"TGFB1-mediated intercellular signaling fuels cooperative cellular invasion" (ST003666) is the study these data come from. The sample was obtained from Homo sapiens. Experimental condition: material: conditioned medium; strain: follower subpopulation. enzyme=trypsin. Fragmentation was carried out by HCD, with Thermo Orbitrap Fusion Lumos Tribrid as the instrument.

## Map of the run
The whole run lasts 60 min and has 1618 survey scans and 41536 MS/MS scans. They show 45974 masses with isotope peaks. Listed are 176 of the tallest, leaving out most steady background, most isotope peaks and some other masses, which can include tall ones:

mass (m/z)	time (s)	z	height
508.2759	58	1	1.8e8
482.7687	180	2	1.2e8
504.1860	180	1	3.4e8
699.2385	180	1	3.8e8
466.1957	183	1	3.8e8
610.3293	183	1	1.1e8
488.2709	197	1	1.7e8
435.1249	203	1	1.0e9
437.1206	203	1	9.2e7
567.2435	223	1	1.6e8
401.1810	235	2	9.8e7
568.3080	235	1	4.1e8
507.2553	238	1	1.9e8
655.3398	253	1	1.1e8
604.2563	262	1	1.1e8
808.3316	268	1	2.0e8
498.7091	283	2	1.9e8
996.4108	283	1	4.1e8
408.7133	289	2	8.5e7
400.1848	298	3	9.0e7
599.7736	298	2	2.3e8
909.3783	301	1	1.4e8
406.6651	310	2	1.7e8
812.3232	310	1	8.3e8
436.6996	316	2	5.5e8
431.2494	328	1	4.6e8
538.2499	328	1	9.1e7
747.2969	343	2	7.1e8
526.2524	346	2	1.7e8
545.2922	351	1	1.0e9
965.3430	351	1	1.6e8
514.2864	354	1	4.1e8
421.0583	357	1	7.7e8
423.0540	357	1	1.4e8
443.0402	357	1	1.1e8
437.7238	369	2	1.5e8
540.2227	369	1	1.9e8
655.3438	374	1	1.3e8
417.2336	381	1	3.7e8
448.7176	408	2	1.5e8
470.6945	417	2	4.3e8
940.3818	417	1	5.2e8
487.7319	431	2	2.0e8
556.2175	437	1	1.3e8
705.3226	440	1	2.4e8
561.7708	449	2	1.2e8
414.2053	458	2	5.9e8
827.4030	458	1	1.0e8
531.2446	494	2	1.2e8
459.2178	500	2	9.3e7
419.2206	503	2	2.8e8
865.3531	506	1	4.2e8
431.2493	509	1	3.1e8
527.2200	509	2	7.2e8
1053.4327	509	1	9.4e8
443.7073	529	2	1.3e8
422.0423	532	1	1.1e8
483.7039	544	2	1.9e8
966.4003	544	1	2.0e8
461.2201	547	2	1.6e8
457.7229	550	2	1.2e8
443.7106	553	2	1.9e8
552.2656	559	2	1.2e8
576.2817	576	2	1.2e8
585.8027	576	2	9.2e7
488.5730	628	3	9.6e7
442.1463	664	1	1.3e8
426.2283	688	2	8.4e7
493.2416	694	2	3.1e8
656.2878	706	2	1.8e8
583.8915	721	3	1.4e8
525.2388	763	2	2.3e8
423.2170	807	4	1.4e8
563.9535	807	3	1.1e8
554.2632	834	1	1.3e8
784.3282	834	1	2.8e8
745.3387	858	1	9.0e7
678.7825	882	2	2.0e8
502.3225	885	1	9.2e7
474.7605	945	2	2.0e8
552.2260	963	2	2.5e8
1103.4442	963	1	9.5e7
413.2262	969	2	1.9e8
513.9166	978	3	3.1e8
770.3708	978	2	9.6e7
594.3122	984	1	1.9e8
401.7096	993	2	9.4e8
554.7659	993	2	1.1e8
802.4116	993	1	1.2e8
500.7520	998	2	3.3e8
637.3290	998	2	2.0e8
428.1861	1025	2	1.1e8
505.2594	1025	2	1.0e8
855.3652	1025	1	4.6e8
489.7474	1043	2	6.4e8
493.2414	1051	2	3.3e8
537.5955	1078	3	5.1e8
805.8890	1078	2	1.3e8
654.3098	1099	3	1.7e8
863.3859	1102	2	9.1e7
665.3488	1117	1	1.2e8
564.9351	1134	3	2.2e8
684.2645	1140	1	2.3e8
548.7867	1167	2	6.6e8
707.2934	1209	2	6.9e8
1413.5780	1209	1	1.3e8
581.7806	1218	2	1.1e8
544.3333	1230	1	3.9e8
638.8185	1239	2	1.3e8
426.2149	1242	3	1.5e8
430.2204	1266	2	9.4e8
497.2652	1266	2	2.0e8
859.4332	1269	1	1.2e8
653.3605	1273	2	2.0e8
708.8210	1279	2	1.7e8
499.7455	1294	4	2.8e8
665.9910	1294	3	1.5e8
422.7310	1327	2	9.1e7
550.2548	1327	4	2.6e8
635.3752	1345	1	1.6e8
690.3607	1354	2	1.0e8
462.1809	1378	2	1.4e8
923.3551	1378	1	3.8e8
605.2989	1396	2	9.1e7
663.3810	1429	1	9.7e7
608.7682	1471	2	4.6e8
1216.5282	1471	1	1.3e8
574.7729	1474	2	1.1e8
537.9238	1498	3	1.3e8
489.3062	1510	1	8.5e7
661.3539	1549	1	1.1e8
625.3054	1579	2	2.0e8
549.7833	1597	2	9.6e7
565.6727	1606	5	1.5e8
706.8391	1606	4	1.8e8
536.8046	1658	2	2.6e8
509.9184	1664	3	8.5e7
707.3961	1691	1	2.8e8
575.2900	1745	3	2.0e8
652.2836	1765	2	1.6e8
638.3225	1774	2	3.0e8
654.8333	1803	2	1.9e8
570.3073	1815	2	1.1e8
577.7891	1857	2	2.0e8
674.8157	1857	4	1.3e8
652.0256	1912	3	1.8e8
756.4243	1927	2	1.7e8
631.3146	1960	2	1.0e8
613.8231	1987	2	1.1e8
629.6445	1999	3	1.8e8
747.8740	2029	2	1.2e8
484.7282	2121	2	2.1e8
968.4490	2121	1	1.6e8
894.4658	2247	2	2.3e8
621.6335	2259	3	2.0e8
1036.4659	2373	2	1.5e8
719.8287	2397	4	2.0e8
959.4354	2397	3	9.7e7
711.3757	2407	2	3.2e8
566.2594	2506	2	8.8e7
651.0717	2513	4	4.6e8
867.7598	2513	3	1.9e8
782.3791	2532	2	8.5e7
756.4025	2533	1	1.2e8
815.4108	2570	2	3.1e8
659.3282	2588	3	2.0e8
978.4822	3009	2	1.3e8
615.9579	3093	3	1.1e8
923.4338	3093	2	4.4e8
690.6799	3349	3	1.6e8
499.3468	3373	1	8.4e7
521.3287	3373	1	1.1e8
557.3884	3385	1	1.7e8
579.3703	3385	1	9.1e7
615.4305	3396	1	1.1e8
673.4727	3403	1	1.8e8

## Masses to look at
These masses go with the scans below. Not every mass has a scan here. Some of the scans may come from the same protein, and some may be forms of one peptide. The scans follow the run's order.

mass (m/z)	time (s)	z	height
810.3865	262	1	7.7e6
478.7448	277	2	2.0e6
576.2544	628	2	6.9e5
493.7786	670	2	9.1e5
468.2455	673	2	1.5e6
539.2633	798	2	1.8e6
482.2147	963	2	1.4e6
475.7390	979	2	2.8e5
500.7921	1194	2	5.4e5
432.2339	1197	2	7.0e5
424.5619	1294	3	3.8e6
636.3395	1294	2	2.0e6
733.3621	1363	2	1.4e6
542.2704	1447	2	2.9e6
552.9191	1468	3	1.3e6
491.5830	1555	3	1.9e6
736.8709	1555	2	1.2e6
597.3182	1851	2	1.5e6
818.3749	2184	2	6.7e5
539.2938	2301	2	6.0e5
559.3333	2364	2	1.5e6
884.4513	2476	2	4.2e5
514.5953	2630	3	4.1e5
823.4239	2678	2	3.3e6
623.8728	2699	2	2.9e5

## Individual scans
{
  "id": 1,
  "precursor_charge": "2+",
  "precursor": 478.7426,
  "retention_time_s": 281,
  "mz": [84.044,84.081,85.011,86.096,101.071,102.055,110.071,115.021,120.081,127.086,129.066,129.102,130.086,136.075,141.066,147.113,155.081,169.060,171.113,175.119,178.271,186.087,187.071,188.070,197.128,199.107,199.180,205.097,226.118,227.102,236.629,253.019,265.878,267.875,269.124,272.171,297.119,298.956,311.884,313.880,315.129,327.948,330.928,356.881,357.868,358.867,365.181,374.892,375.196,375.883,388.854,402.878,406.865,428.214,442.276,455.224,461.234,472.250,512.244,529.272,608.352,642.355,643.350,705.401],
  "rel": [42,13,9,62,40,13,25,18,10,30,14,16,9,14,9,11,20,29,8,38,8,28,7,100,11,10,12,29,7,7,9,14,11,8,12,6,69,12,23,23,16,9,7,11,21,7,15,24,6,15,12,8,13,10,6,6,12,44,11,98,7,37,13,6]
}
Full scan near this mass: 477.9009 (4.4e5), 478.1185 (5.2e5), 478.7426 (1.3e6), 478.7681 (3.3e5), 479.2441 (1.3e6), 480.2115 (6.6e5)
Ions assigned:
175.119	y1
375.196	y3
472.250	y4
236.629	y4^2+
529.272	y5
642.355	y6
187.071	b2
315.129	b3
428.214	b4
455.224	y4-17
512.244	y5-17
169.060	b2-18
297.119	b3-18
102.055	a1
226.118	GPA internal
84.044	immonium E-18
86.096	immonium L/I
101.071	immonium Q
First choice: EGQLGPAER
Estimated probability: 0.99
Source protein: Elongation factor 2 (EEF2, P13639)

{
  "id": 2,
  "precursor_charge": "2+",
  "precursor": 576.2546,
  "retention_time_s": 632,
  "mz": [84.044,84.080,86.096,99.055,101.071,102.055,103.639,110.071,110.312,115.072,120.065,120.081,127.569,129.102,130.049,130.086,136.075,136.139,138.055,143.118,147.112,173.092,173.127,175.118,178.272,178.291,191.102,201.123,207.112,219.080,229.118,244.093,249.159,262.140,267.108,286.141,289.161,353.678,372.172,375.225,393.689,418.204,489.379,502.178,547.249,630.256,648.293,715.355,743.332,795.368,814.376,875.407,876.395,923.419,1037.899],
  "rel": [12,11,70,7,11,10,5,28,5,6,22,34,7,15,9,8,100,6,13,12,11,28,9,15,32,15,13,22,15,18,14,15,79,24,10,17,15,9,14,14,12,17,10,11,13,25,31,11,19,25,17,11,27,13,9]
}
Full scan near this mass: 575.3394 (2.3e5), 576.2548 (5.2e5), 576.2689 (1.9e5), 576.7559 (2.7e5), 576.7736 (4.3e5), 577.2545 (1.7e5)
Ions assigned:
120.065	y1
191.102	y2
372.172	b3
630.256	b5
743.332	b6
814.376	b7
102.055	y1-18
173.092	y2-18
207.112	a2
84.044	immonium E-18
86.096	immonium L/I
110.071	immonium H
120.081	immonium F
First choice: FSHEEIAM(ox)AT
Estimated probability: 0.99
Source protein: Fructose-bisphosphate aldolase A (ALDOA, P04075)

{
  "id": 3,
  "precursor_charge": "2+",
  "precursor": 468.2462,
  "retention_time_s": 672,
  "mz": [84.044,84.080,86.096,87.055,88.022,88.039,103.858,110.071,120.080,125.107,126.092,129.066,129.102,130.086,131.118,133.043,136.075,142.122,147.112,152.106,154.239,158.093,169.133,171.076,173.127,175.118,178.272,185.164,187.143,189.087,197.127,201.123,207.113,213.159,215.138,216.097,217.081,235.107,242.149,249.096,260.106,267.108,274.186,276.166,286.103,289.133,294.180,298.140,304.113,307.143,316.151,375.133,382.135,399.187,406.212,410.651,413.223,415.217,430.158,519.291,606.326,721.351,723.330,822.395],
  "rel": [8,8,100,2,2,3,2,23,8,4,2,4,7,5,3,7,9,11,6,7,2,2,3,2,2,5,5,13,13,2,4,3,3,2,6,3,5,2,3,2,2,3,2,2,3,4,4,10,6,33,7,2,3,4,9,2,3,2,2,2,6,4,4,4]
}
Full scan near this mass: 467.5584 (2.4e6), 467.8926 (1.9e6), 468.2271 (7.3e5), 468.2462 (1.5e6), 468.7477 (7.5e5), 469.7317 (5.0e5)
Ions assigned:
147.112	y1
307.143	y2
406.212	y3
519.291	y4
606.326	y5
721.351	y6
822.395	y7
215.138	b2
129.102	y1-18
130.086	y1-17
289.133	y2-18
197.127	b2-18
399.187	b4-18
187.143	a2
173.127	SL-28 internal
185.164	LV-28 internal
189.087	TD-28 internal
201.123	SL internal
213.159	LV internal
217.081	TD internal
260.106	VC(cam) internal
286.103	TDS-18 internal
298.140	DSL-18 internal
304.113	TDS internal
316.151	DSL internal
415.217	DSLV internal
84.080	immonium K-17
86.096	immonium L/I
88.039	immonium D
133.043	immonium C(cam)
First choice: LTDSLVC(cam)K
Estimated probability: 0.99
Source protein: Elongation factor 2 (EEF2, P13639)

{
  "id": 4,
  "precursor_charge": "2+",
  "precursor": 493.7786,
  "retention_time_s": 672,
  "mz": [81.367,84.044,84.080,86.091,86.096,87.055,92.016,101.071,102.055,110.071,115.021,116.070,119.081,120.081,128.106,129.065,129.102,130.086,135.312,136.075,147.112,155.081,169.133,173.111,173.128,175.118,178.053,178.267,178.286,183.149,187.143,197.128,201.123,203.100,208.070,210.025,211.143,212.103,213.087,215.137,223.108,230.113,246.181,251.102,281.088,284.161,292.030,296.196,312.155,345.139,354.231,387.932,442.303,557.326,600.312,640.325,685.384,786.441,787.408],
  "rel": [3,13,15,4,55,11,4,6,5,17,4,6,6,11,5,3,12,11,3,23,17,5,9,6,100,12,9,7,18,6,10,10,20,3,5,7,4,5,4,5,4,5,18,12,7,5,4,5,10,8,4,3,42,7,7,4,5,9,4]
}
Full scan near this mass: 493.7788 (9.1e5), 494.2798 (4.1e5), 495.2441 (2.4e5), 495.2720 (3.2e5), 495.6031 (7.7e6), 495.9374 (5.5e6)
Ions assigned:
147.112	y1
246.181	y2
442.303	y4
557.326	y5
685.384	y6
786.441	y7
201.123	b2
129.102	y1-18
130.086	y1-17
284.161	b3-18
173.128	a2
169.133	PV-28 internal
187.143	LT-28 internal
197.128	PV internal
212.103	TQ-18 internal
213.087	DP internal
215.137	LT internal
230.113	TQ internal
296.196	PVV internal
312.155	DPV internal
345.139	TQD internal
84.044	immonium Q-17
84.080	immonium K-17
86.096	immonium L/I
101.071	immonium Q
First choice: SLTQDPVVK
Estimated probability: 0.99
Source protein: Heat shock 70 kDa protein 4L (HSPA4L, O95757)

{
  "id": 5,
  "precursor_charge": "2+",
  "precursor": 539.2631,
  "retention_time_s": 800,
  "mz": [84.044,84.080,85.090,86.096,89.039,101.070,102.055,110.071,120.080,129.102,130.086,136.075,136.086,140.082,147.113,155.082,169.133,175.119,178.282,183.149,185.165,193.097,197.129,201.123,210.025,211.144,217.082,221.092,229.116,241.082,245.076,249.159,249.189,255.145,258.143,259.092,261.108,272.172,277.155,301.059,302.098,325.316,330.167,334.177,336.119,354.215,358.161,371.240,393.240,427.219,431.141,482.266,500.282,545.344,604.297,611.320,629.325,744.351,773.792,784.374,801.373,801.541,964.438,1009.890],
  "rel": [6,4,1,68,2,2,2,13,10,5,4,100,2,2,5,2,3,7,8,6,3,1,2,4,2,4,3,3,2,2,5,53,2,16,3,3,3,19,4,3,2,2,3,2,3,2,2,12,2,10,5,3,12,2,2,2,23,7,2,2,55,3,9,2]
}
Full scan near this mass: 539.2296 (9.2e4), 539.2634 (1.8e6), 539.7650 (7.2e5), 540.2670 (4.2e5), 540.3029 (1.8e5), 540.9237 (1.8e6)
Ions assigned:
175.119	y1
272.172	y2
371.240	y3
500.282	y4
629.325	y5
744.351	y6
801.373	y7
964.438	y8
277.155	b2
334.177	b3
255.145	y2-17
354.215	y3-17
611.320	y5-18
249.159	a2
169.133	VP-28 internal
193.097	YG-28 internal
197.129	VP internal
201.123	EV-28 internal
217.082	DE-28 internal
221.092	YG internal
229.116	EV internal
241.082	EE-18 internal
245.076	DE internal
259.092	EE internal
302.098	GDE internal
336.119	YGD internal
358.161	EEV internal
431.141	GDEE internal
84.044	immonium E-18
86.096	immonium L/I
102.055	immonium E
136.075	immonium Y
First choice: LYGDEEVPR
Estimated probability: 0.99
Source protein: Filamin-A (FLNA, P21333)

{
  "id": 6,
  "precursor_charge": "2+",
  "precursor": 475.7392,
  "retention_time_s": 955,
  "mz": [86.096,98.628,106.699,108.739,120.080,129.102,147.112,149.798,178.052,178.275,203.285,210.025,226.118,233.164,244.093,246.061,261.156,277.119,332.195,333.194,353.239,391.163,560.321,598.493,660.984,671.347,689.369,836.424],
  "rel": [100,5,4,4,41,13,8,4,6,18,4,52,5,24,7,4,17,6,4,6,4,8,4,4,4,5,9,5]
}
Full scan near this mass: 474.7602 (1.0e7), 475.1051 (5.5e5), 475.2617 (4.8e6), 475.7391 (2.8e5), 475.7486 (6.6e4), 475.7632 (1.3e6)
Ions assigned: none made
First choice: unassigned

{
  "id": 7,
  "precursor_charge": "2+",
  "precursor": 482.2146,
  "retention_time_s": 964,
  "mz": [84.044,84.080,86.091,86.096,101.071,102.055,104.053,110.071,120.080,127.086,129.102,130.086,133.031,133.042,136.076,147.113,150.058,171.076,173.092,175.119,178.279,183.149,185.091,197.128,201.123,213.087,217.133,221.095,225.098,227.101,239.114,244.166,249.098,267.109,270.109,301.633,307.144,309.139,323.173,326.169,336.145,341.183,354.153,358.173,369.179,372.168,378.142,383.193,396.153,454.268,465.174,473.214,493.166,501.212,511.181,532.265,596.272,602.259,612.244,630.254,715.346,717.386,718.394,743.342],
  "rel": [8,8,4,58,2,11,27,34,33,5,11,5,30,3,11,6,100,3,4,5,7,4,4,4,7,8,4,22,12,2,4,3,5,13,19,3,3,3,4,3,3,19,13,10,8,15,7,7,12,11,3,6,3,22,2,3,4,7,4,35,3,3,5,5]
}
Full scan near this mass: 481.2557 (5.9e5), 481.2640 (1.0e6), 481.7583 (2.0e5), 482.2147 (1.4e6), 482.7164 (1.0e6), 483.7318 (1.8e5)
Compared with scan 2, the neutral mass is about 188.08 Da lighter. Shared peaks include that scan's b3, b5 and b6.
Ions assigned:
150.058	y1
221.095	y2
372.168	b3
501.212	b4
630.254	b5
743.342	b6
354.153	b3-18
612.244	b5-18
602.259	a5
715.346	a6
473.214	precursor-18^2+
225.098	SH internal
239.114	HE-28 internal
249.098	HE-18 internal
267.109	HE internal
378.142	HEE-18 internal
396.153	HEE internal
84.044	immonium E-18
86.096	immonium L/I
102.055	immonium E
104.053	immonium M
110.071	immonium H
120.080	immonium F
First choice: FSHEEIAM
Estimated probability: 0.95
Source protein: Fructose-bisphosphate aldolase A (ALDOA, P04075)

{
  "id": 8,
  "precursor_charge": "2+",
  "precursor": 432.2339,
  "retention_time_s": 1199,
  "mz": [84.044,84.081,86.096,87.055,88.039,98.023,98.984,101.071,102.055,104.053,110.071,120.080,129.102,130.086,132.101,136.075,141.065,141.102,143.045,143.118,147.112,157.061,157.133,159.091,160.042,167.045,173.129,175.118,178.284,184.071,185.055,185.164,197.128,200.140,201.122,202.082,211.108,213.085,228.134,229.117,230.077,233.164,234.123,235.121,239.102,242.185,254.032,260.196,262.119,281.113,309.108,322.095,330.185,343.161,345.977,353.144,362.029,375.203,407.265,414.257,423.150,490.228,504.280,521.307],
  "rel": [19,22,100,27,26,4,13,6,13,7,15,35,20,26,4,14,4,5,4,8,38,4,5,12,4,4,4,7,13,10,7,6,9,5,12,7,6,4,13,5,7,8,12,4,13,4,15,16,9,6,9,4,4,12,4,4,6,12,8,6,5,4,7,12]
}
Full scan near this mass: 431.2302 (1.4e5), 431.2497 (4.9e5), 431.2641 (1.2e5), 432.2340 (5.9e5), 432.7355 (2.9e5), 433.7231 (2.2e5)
Ions assigned:
147.112	y1
260.196	y2
407.265	y3
521.307	y4
230.077	b2
343.161	b3
129.102	y1-18
130.086	y1-17
242.185	y2-18
504.280	y4-17
87.055	a1
202.082	a2
200.140	LN-28 internal
201.122	DL-28 internal
228.134	LN internal
229.117	DL internal
234.123	NF-28 internal
262.119	NF internal
375.203	LNF internal
490.228	DLNF internal
84.081	immonium K-17
86.096	immonium L/I
88.039	immonium D
120.080	immonium F
First choice: NDLNFIK
Estimated probability: 0.95
Source protein: Elongation factor 2 (EEF2, P13639)

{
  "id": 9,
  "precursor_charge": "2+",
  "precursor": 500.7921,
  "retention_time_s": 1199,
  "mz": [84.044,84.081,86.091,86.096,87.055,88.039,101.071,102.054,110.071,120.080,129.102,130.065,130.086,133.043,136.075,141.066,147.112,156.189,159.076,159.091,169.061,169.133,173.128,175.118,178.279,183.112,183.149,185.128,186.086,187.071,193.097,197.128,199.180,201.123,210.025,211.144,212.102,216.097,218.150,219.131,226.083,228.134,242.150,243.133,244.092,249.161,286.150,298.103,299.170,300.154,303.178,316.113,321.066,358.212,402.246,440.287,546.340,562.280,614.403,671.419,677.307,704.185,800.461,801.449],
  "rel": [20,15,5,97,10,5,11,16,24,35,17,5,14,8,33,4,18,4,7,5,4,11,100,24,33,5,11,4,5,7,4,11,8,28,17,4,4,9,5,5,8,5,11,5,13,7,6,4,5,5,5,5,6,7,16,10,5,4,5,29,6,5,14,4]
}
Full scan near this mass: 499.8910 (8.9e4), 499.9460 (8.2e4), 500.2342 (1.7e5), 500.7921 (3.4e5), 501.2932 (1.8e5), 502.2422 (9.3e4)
Ions assigned:
175.118	y1
303.178	y2
402.246	y3
614.403	y5
671.419	y6
800.461	y7
201.123	b2
286.150	y2-17
183.112	b2-18
173.128	a2
300.154	LEG internal
440.287	IVVQ internal
84.044	immonium E-18
86.096	immonium L/I
101.071	immonium Q
102.054	immonium E
First choice: SLEGIVVQR
Estimated probability: 0.99
Source protein: General transcription factor IIF subunit 2 (GTF2F2, P13984)

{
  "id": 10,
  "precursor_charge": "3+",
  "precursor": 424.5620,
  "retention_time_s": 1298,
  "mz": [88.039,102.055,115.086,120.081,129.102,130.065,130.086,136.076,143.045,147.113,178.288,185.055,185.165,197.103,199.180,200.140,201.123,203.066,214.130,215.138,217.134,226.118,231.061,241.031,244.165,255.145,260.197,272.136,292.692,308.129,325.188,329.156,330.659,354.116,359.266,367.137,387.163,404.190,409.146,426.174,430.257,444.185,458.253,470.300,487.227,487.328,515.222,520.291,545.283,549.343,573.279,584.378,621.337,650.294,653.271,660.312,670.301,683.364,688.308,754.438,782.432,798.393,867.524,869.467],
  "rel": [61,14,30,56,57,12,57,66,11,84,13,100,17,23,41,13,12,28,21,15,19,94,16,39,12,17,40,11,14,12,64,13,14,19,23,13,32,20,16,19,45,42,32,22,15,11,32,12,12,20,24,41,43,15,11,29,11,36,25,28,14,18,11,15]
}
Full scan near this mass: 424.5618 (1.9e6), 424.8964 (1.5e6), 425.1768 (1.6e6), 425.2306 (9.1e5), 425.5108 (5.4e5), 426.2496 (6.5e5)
Ions assigned:
147.113	y1
260.197	y2
359.266	y3
487.328	y4
244.165	y4^2+
584.378	y5
292.692	y5^2+
231.061	b2
444.185	b4
688.308	b6
129.102	y1-18
130.086	y1-17
470.300	y4-17
426.174	b4-18
670.301	b6-18
88.039	a1
203.066	a2
660.312	a6
325.188	PQV internal
329.156	DGR internal
458.253	GRPF internal
120.081	immonium F
First choice: DDGRPFPQVIK
Estimated probability: 0.99
Source protein: Fructose-bisphosphate aldolase A (ALDOA, P04075)

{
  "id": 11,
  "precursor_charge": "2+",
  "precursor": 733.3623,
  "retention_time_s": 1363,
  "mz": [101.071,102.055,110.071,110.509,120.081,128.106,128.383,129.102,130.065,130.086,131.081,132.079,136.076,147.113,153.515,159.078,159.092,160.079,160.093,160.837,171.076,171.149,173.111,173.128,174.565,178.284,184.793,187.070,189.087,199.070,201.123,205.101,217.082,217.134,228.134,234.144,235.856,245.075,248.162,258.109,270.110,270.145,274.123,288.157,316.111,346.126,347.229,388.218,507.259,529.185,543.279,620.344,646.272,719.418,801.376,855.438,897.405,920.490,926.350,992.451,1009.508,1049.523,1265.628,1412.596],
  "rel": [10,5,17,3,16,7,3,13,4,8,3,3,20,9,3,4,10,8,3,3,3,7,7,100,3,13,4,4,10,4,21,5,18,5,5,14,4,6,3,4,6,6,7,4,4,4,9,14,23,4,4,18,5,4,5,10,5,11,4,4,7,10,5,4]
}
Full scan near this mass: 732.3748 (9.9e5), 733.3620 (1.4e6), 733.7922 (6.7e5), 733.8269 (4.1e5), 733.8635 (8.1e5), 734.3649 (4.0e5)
Ions assigned:
147.113	y1
234.144	y2
347.229	y3
507.259	y4
620.344	y5
719.418	y6
920.490	y8
1049.523	y9
201.123	b2
288.157	b3
129.102	y1-18
130.086	y1-17
270.145	b3-18
173.128	a2
189.087	SE-28 internal
199.070	SE-18 internal
217.082	SE internal
274.123	LC(cam) internal
346.126	SEE internal
102.055	immonium E
First choice: TVSEESNVLC(cam)LSK
Estimated probability: 0.99
Source protein: Elongation factor 2 (EEF2, P13639)

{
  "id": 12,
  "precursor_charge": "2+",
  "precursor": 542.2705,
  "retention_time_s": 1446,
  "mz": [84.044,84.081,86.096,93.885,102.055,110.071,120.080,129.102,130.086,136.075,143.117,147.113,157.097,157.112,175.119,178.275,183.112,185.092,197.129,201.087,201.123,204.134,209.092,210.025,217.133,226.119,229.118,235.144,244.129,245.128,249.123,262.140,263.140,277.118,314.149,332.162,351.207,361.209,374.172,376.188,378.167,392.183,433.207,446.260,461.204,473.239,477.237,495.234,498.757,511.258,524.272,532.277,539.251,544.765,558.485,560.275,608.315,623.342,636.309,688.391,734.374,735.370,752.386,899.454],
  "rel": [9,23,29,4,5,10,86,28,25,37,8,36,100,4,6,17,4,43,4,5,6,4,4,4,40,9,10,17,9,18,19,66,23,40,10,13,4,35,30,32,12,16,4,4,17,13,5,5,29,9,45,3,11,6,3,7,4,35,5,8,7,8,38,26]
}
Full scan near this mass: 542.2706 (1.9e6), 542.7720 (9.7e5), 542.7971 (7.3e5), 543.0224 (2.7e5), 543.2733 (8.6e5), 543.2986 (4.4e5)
Ions assigned:
147.113	y1
262.140	y2
361.209	y3
524.272	y4
623.342	y5
752.386	y6
899.454	y7
498.757	y8^2+
185.092	b2
332.162	b3
461.204	b4
560.275	b5
129.102	y1-18
130.086	y1-17
244.129	y2-18
734.374	y6-18
314.149	b3-18
157.097	a2
433.207	a4
532.277	a5
201.123	EV-28 internal
217.133	PF-28 internal
229.118	EV internal
235.144	VY-28 internal
245.128	PF internal
249.123	FE-28 internal
263.140	VY internal
277.118	FE internal
374.172	PFE internal
376.188	FEV internal
378.167	YVD internal
392.183	EVY internal
473.239	PFEV internal
477.237	VYVD internal
539.251	FEVY internal
636.309	PFEVY internal
735.370	PFEVYV internal
84.044	immonium E-18
84.081	immonium K-17
102.055	immonium E
120.080	immonium F
136.075	immonium Y
First choice: SPFEVYVDK
Estimated probability: 0.99
Source protein: Filamin-A (FLNA, P21333)

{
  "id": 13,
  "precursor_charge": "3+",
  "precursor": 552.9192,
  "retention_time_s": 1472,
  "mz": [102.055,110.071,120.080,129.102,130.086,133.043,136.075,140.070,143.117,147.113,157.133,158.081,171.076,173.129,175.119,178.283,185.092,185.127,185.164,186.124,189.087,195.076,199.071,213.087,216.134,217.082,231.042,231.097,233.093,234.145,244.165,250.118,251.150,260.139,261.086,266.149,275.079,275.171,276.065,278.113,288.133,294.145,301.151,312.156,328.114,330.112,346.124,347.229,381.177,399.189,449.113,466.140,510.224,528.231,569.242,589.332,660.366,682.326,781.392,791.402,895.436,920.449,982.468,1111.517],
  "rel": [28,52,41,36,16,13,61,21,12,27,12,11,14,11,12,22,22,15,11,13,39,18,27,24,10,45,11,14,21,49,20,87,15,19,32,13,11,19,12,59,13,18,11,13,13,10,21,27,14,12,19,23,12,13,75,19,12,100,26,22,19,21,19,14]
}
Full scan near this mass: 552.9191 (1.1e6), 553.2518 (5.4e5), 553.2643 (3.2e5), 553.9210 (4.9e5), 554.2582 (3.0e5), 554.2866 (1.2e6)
Compared with scan 11, this peptide measures about 191.03 Da heavier. The peaks in common include that scan's y1, y2 and y3. Shifted by that mass: scan 11's y8 to 1111.517 (y9 here).
Ions assigned:
147.113	y1
234.145	y2
347.229	y3
569.242	y4
682.326	y5
781.392	y6
895.436	y7
982.468	y8
1111.517	y9
231.097	b2
129.102	y1-18
130.086	y1-17
216.134	y2-18
213.087	b2-18
312.156	b3-18
399.189	b4-18
528.231	b5-18
102.055	a1
301.151	SNV internal
328.114	SEE-18 internal
346.124	SEE internal
First choice: ETVSEESNVLC(cys)LSK
Estimated probability: 0.90
Source protein: Elongation factor 2 (EEF2, P13639)

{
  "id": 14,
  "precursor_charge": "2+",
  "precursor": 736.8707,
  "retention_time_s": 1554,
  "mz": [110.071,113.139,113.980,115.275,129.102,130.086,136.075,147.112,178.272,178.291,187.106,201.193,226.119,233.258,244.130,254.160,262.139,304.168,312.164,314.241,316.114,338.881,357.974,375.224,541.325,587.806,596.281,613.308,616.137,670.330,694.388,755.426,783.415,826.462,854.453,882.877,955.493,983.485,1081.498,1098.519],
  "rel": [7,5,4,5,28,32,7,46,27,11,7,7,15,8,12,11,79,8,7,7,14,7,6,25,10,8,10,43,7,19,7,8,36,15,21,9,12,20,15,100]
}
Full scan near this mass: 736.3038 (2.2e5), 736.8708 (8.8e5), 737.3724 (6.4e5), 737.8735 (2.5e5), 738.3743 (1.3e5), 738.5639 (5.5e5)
Ions assigned:
147.112	y1
262.139	y2
375.224	y3
254.160	b2
613.308	b5
670.330	b6
783.415	b7
854.453	b8
983.485	b9
1098.519	b10
129.102	y1-18
130.086	y1-17
244.130	y2-18
596.281	b5-17
1081.498	b10-17
955.493	a9
316.114	AED internal
First choice: RPFPDGLAEDIDK
Estimated probability: 0.99
Source protein: Elongation factor 2 (EEF2, P13639)

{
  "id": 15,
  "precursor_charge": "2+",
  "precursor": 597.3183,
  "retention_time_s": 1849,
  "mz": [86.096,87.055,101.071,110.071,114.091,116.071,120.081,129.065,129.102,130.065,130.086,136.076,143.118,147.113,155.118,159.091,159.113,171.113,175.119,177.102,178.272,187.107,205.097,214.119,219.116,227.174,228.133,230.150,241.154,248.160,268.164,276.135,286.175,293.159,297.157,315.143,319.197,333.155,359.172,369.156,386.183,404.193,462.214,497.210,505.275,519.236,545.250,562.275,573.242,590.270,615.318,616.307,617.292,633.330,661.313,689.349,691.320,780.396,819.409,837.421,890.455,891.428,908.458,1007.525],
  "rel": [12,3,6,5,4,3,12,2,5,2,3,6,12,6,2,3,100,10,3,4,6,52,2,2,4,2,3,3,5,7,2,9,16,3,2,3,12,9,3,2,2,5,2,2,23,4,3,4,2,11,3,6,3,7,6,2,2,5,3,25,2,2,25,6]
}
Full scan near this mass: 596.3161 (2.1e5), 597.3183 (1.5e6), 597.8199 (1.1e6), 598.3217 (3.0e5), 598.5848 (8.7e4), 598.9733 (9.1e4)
Ions assigned:
147.113	y1
248.160	y2
319.197	y3
505.275	y4
633.330	y5
780.396	y6
837.421	y7
908.458	y8
1007.525	y9
187.107	b2
286.175	b3
689.349	b7
129.102	y1-18
130.086	y1-17
230.150	y2-18
615.318	y5-18
616.307	y5-17
819.409	y7-18
890.455	y8-18
891.428	y8-17
268.164	b3-18
159.113	a2
129.065	AG internal
143.118	VA-28 internal
171.113	VA internal
177.102	GF-28 internal
205.097	GF internal
228.133	VAG internal
276.135	FQ internal
315.143	QW internal
333.155	GFQ internal
359.172	WAT internal
386.183	QWA internal
404.193	AGFQ internal
462.214	FQW internal
519.236	GFQW internal
101.071	immonium Q
120.081	immonium F
159.091	immonium W
First choice: SVVAGFQWATK
Estimated probability: 0.99
Source protein: Elongation factor 2 (EEF2, P13639)

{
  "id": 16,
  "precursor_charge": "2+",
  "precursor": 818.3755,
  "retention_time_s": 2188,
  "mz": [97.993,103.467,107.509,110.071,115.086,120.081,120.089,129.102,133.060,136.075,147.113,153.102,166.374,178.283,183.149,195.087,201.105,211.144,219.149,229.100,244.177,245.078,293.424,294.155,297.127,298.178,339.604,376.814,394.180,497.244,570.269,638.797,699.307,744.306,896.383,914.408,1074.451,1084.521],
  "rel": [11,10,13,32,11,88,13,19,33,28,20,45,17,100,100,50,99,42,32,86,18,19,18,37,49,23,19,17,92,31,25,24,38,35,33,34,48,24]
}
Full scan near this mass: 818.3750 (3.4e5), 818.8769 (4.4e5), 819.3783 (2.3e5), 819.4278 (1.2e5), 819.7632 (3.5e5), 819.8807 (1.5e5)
Ions assigned:
297.127	y2
394.180	y3
195.087	b2
294.155	b3
570.269	b5
699.307	b6
914.408	b8
1084.521	b10
896.383	b8-18
110.071	immonium H
120.081	immonium F
First choice: GHVFEESQVAGTPMF
Estimated probability: 0.99
Source protein: Elongation factor 2 (EEF2, P13639)

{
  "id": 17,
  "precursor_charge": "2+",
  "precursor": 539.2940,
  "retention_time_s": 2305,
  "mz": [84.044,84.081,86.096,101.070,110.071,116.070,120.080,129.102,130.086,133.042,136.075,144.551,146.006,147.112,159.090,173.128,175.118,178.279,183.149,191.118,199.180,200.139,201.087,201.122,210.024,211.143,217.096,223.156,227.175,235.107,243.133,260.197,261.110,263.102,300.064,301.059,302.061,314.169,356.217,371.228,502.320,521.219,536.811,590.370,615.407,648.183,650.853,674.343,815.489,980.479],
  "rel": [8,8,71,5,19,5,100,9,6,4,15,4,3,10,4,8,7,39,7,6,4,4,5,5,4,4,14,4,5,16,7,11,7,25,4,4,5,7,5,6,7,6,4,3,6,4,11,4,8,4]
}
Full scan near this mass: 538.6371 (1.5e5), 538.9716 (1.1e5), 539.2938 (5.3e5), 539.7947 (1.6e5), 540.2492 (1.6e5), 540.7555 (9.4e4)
Ions assigned:
147.112	y1
260.197	y2
502.320	y4
615.407	y5
815.489	y7
263.102	b2
129.102	y1-18
130.086	y1-17
371.228	y3-18
235.107	a2
199.180	LL-28 internal
201.087	AE internal
227.175	LL internal
243.133	EL internal
314.169	AEL internal
356.217	ELL internal
84.044	immonium E-18
84.081	immonium K-17
86.096	immonium L/I
120.080	immonium F
First choice: FDAELLEIK
Estimated probability: 0.99
Source protein: RWD domain-containing protein 1 (RWDD1, Q9H446)

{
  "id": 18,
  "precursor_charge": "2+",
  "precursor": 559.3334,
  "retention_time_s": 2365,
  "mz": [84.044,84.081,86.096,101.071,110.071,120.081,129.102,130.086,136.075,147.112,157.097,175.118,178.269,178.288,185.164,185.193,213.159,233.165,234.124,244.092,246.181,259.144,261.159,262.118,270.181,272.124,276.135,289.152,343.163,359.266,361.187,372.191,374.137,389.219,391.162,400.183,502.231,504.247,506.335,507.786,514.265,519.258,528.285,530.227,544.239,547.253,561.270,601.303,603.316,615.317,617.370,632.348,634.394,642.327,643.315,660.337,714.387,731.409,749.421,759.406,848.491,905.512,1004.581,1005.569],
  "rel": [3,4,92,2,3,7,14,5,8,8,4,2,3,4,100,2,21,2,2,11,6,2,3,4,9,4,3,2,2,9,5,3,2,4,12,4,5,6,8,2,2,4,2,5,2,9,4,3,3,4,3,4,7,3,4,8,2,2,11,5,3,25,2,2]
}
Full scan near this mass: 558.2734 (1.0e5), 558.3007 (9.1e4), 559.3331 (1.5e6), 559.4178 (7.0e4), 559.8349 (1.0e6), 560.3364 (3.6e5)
Ions assigned:
147.112	y1
246.181	y2
359.266	y3
506.335	y4
634.394	y5
749.421	y6
848.491	y7
905.512	y8
1004.581	y9
213.159	b2
270.181	b3
759.406	b7
129.102	y1-18
130.086	y1-17
617.370	y5-17
731.409	y6-18
185.164	a2
157.097	VG internal
233.165	FL-28 internal
244.092	DQ internal
261.159	FL internal
272.124	GVD internal
276.135	QF internal
343.163	VDQ internal
389.219	QFL internal
391.162	DQF internal
400.183	GVDQ internal
504.247	DQFL internal
84.044	immonium Q-17
84.081	immonium K-17
86.096	immonium L/I
101.071	immonium Q
120.081	immonium F
First choice: LVGVDQFLVK
Estimated probability: 0.99
Source protein: Elongation factor 2 (EEF2, P13639)

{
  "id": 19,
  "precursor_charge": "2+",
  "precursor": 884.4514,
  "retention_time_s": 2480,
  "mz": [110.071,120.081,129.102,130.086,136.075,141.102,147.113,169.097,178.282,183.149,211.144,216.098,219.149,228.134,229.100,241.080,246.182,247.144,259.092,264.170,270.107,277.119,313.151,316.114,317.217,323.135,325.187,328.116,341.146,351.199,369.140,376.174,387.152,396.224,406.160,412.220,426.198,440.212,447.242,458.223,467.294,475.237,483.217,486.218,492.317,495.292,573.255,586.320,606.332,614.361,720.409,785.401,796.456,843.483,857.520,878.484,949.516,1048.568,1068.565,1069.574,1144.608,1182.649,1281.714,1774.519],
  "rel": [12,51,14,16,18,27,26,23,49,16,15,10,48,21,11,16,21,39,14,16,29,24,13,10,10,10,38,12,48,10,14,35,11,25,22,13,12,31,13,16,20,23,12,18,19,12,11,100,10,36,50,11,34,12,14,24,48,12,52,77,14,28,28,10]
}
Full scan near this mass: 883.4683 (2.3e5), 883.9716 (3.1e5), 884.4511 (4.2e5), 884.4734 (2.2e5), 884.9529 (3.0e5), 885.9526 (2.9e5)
Ions assigned:
147.113	y1
246.182	y2
492.317	y4
720.409	y6
878.484	y8
949.516	y9
247.144	b2
129.102	y1-18
130.086	y1-17
606.332	y5-17
219.149	a2
228.134	VAG internal
406.160	FEE internal
475.237	PMFV internal
120.081	immonium F
First choice: VFEESQVAGTPMFVVK
Estimated probability: 0.99
Source protein: Elongation factor 2 (EEF2, P13639)

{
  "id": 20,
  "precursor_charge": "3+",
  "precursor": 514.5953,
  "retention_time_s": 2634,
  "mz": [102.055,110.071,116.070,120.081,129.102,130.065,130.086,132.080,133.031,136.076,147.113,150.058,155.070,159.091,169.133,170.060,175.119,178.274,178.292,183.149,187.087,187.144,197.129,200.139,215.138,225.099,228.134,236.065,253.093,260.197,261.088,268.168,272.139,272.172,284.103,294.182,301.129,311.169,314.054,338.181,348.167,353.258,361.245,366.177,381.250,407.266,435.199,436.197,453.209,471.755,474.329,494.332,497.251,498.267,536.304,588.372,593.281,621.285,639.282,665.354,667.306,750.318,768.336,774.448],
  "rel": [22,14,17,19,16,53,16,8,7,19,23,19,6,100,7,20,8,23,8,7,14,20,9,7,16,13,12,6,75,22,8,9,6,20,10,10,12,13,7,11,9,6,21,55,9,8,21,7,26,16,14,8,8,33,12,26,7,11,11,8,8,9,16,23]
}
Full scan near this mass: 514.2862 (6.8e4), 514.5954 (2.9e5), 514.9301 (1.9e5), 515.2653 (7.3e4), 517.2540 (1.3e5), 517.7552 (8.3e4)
Ions assigned:
147.113	y1
260.197	y2
361.245	y3
474.329	y4
588.372	y5
774.448	y6
253.093	b2
366.177	b3
453.209	b4
639.282	b5
768.336	b6
129.102	y1-18
130.086	y1-17
348.167	b3-18
435.199	b4-18
750.318	b6-18
225.099	a2
338.181	a3
187.144	LT-28 internal
197.129	LT-18 internal
200.139	NL-28 internal
215.138	LT internal
228.134	NL internal
301.129	WN internal
102.055	immonium E
110.071	immonium H
159.091	immonium W
First choice: DHLSWEWNLTIK
Estimated probability: 0.99
Source protein: Rho GDP-dissociation inhibitor 1 (ARHGDIA, P52565)

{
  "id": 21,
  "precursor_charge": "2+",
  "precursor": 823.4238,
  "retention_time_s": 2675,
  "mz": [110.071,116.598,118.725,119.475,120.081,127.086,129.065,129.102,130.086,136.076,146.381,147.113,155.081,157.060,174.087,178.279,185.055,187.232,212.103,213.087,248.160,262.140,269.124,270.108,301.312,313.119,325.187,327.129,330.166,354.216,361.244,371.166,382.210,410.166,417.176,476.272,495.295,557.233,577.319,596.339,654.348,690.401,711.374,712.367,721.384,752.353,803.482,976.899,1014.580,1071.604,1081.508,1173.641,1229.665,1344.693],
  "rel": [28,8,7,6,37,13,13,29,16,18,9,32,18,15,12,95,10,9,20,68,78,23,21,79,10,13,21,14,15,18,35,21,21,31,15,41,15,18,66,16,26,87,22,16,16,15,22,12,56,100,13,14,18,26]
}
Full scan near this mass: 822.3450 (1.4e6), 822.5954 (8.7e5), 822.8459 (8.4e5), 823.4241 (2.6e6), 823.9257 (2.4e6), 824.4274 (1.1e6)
Ions assigned:
147.113	y1
248.160	y2
361.244	y3
476.272	y4
577.319	y5
690.401	y6
803.482	y7
1014.580	y9
1071.604	y10
1229.665	y12
1344.693	y13
721.384	y14^2+
417.176	b4
129.102	y1-18
130.086	y1-17
712.367	y14-18^2+
557.233	b6-18
127.086	GP-28 internal
155.081	GP internal
212.103	PN internal
213.087	PD internal
269.124	GPN internal
270.108	GPD internal
325.187	PNI internal
327.129	GPDG internal
330.166	LTD internal
382.210	GPNI internal
654.348	PNILTD internal
120.081	immonium F
First choice: FGPDGTGPNILTDITK
Estimated probability: 0.99
Source protein: Elongation factor 2 (EEF2, P13639)

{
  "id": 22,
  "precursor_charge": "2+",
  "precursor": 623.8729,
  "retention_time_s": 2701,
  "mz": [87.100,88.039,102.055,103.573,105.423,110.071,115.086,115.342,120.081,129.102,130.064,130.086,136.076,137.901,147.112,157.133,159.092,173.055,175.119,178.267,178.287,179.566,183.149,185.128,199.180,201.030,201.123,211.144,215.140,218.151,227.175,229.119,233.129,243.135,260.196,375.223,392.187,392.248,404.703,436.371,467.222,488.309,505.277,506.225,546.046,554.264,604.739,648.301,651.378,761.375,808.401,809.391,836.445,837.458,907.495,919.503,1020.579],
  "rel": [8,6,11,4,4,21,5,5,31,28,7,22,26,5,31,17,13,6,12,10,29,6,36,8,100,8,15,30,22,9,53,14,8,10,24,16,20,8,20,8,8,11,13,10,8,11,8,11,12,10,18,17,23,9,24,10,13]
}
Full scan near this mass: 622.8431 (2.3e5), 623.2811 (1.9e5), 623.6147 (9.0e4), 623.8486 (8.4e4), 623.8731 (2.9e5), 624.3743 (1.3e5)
Ions assigned:
147.112	y1
260.196	y2
375.223	y3
488.309	y4
651.378	y5
836.445	y7
907.495	y8
1020.579	y9
227.175	b2
129.102	y1-18
130.086	y1-17
199.180	a2
506.225	NYLD internal
88.039	immonium D
136.076	immonium Y
First choice: LILAANYLDIK
Estimated probability: 0.99
Source protein: S-phase kinase-associated protein 1 (SKP1, P63208)

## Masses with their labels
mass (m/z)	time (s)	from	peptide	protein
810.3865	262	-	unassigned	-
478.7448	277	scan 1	EGQLGPAER	EEF2
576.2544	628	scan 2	FSHEEIAM(ox)AT	ALDOA
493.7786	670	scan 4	SLTQDPVVK	HSPA4L
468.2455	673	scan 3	LTDSLVC(cam)K	EEF2
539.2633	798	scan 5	LYGDEEVPR	FLNA
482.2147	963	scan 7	FSHEEIAM	ALDOA
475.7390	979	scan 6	unassigned	-
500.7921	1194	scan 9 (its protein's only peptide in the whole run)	SLEGIVVQR	GTF2F2 (rests on one peptide)
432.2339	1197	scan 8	NDLNFIK	EEF2
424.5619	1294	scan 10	DDGRPFPQVIK	ALDOA
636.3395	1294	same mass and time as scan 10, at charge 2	DDGRPFPQVIK	ALDOA
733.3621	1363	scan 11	TVSEESNVLC(cam)LSK	EEF2
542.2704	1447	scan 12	SPFEVYVDK	FLNA
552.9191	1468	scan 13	ETVSEESNVLC(cys)LSK	EEF2
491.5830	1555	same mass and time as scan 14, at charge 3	RPFPDGLAEDIDK	EEF2
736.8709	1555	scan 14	RPFPDGLAEDIDK	EEF2
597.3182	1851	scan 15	SVVAGFQWATK	EEF2
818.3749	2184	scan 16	GHVFEESQVAGTPMF	EEF2
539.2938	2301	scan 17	FDAELLEIK	RWDD1
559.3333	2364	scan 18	LVGVDQFLVK	EEF2
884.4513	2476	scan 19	VFEESQVAGTPMFVVK	EEF2
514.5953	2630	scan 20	DHLSWEWNLTIK	ARHGDIA
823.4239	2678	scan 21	FGPDGTGPNILTDITK	EEF2
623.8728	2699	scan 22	LILAANYLDIK	SKP1

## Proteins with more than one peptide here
- Scans 1, 3, 8, 11, 13, 14, 15, 16, 18, 19 and 21: 11 peptides of Elongation factor 2 (EEF2, P13639). These scans cover residues 35-42, 84-90, 241-249, 472-481, 581-594, 607-619, 652-667, 678-688 and 768-785 of its 858 residues.
- Scans 2, 7 and 10: 3 peptides of Fructose-bisphosphate aldolase A (ALDOA, P04075). These scans cover residues 89-99 and 244-253 of its 364 residues.
- Scans 5 and 12: 2 peptides of Filamin-A (FLNA, P21333). These scans cover residues 368-376 and 1524-1532 of its 2647 residues.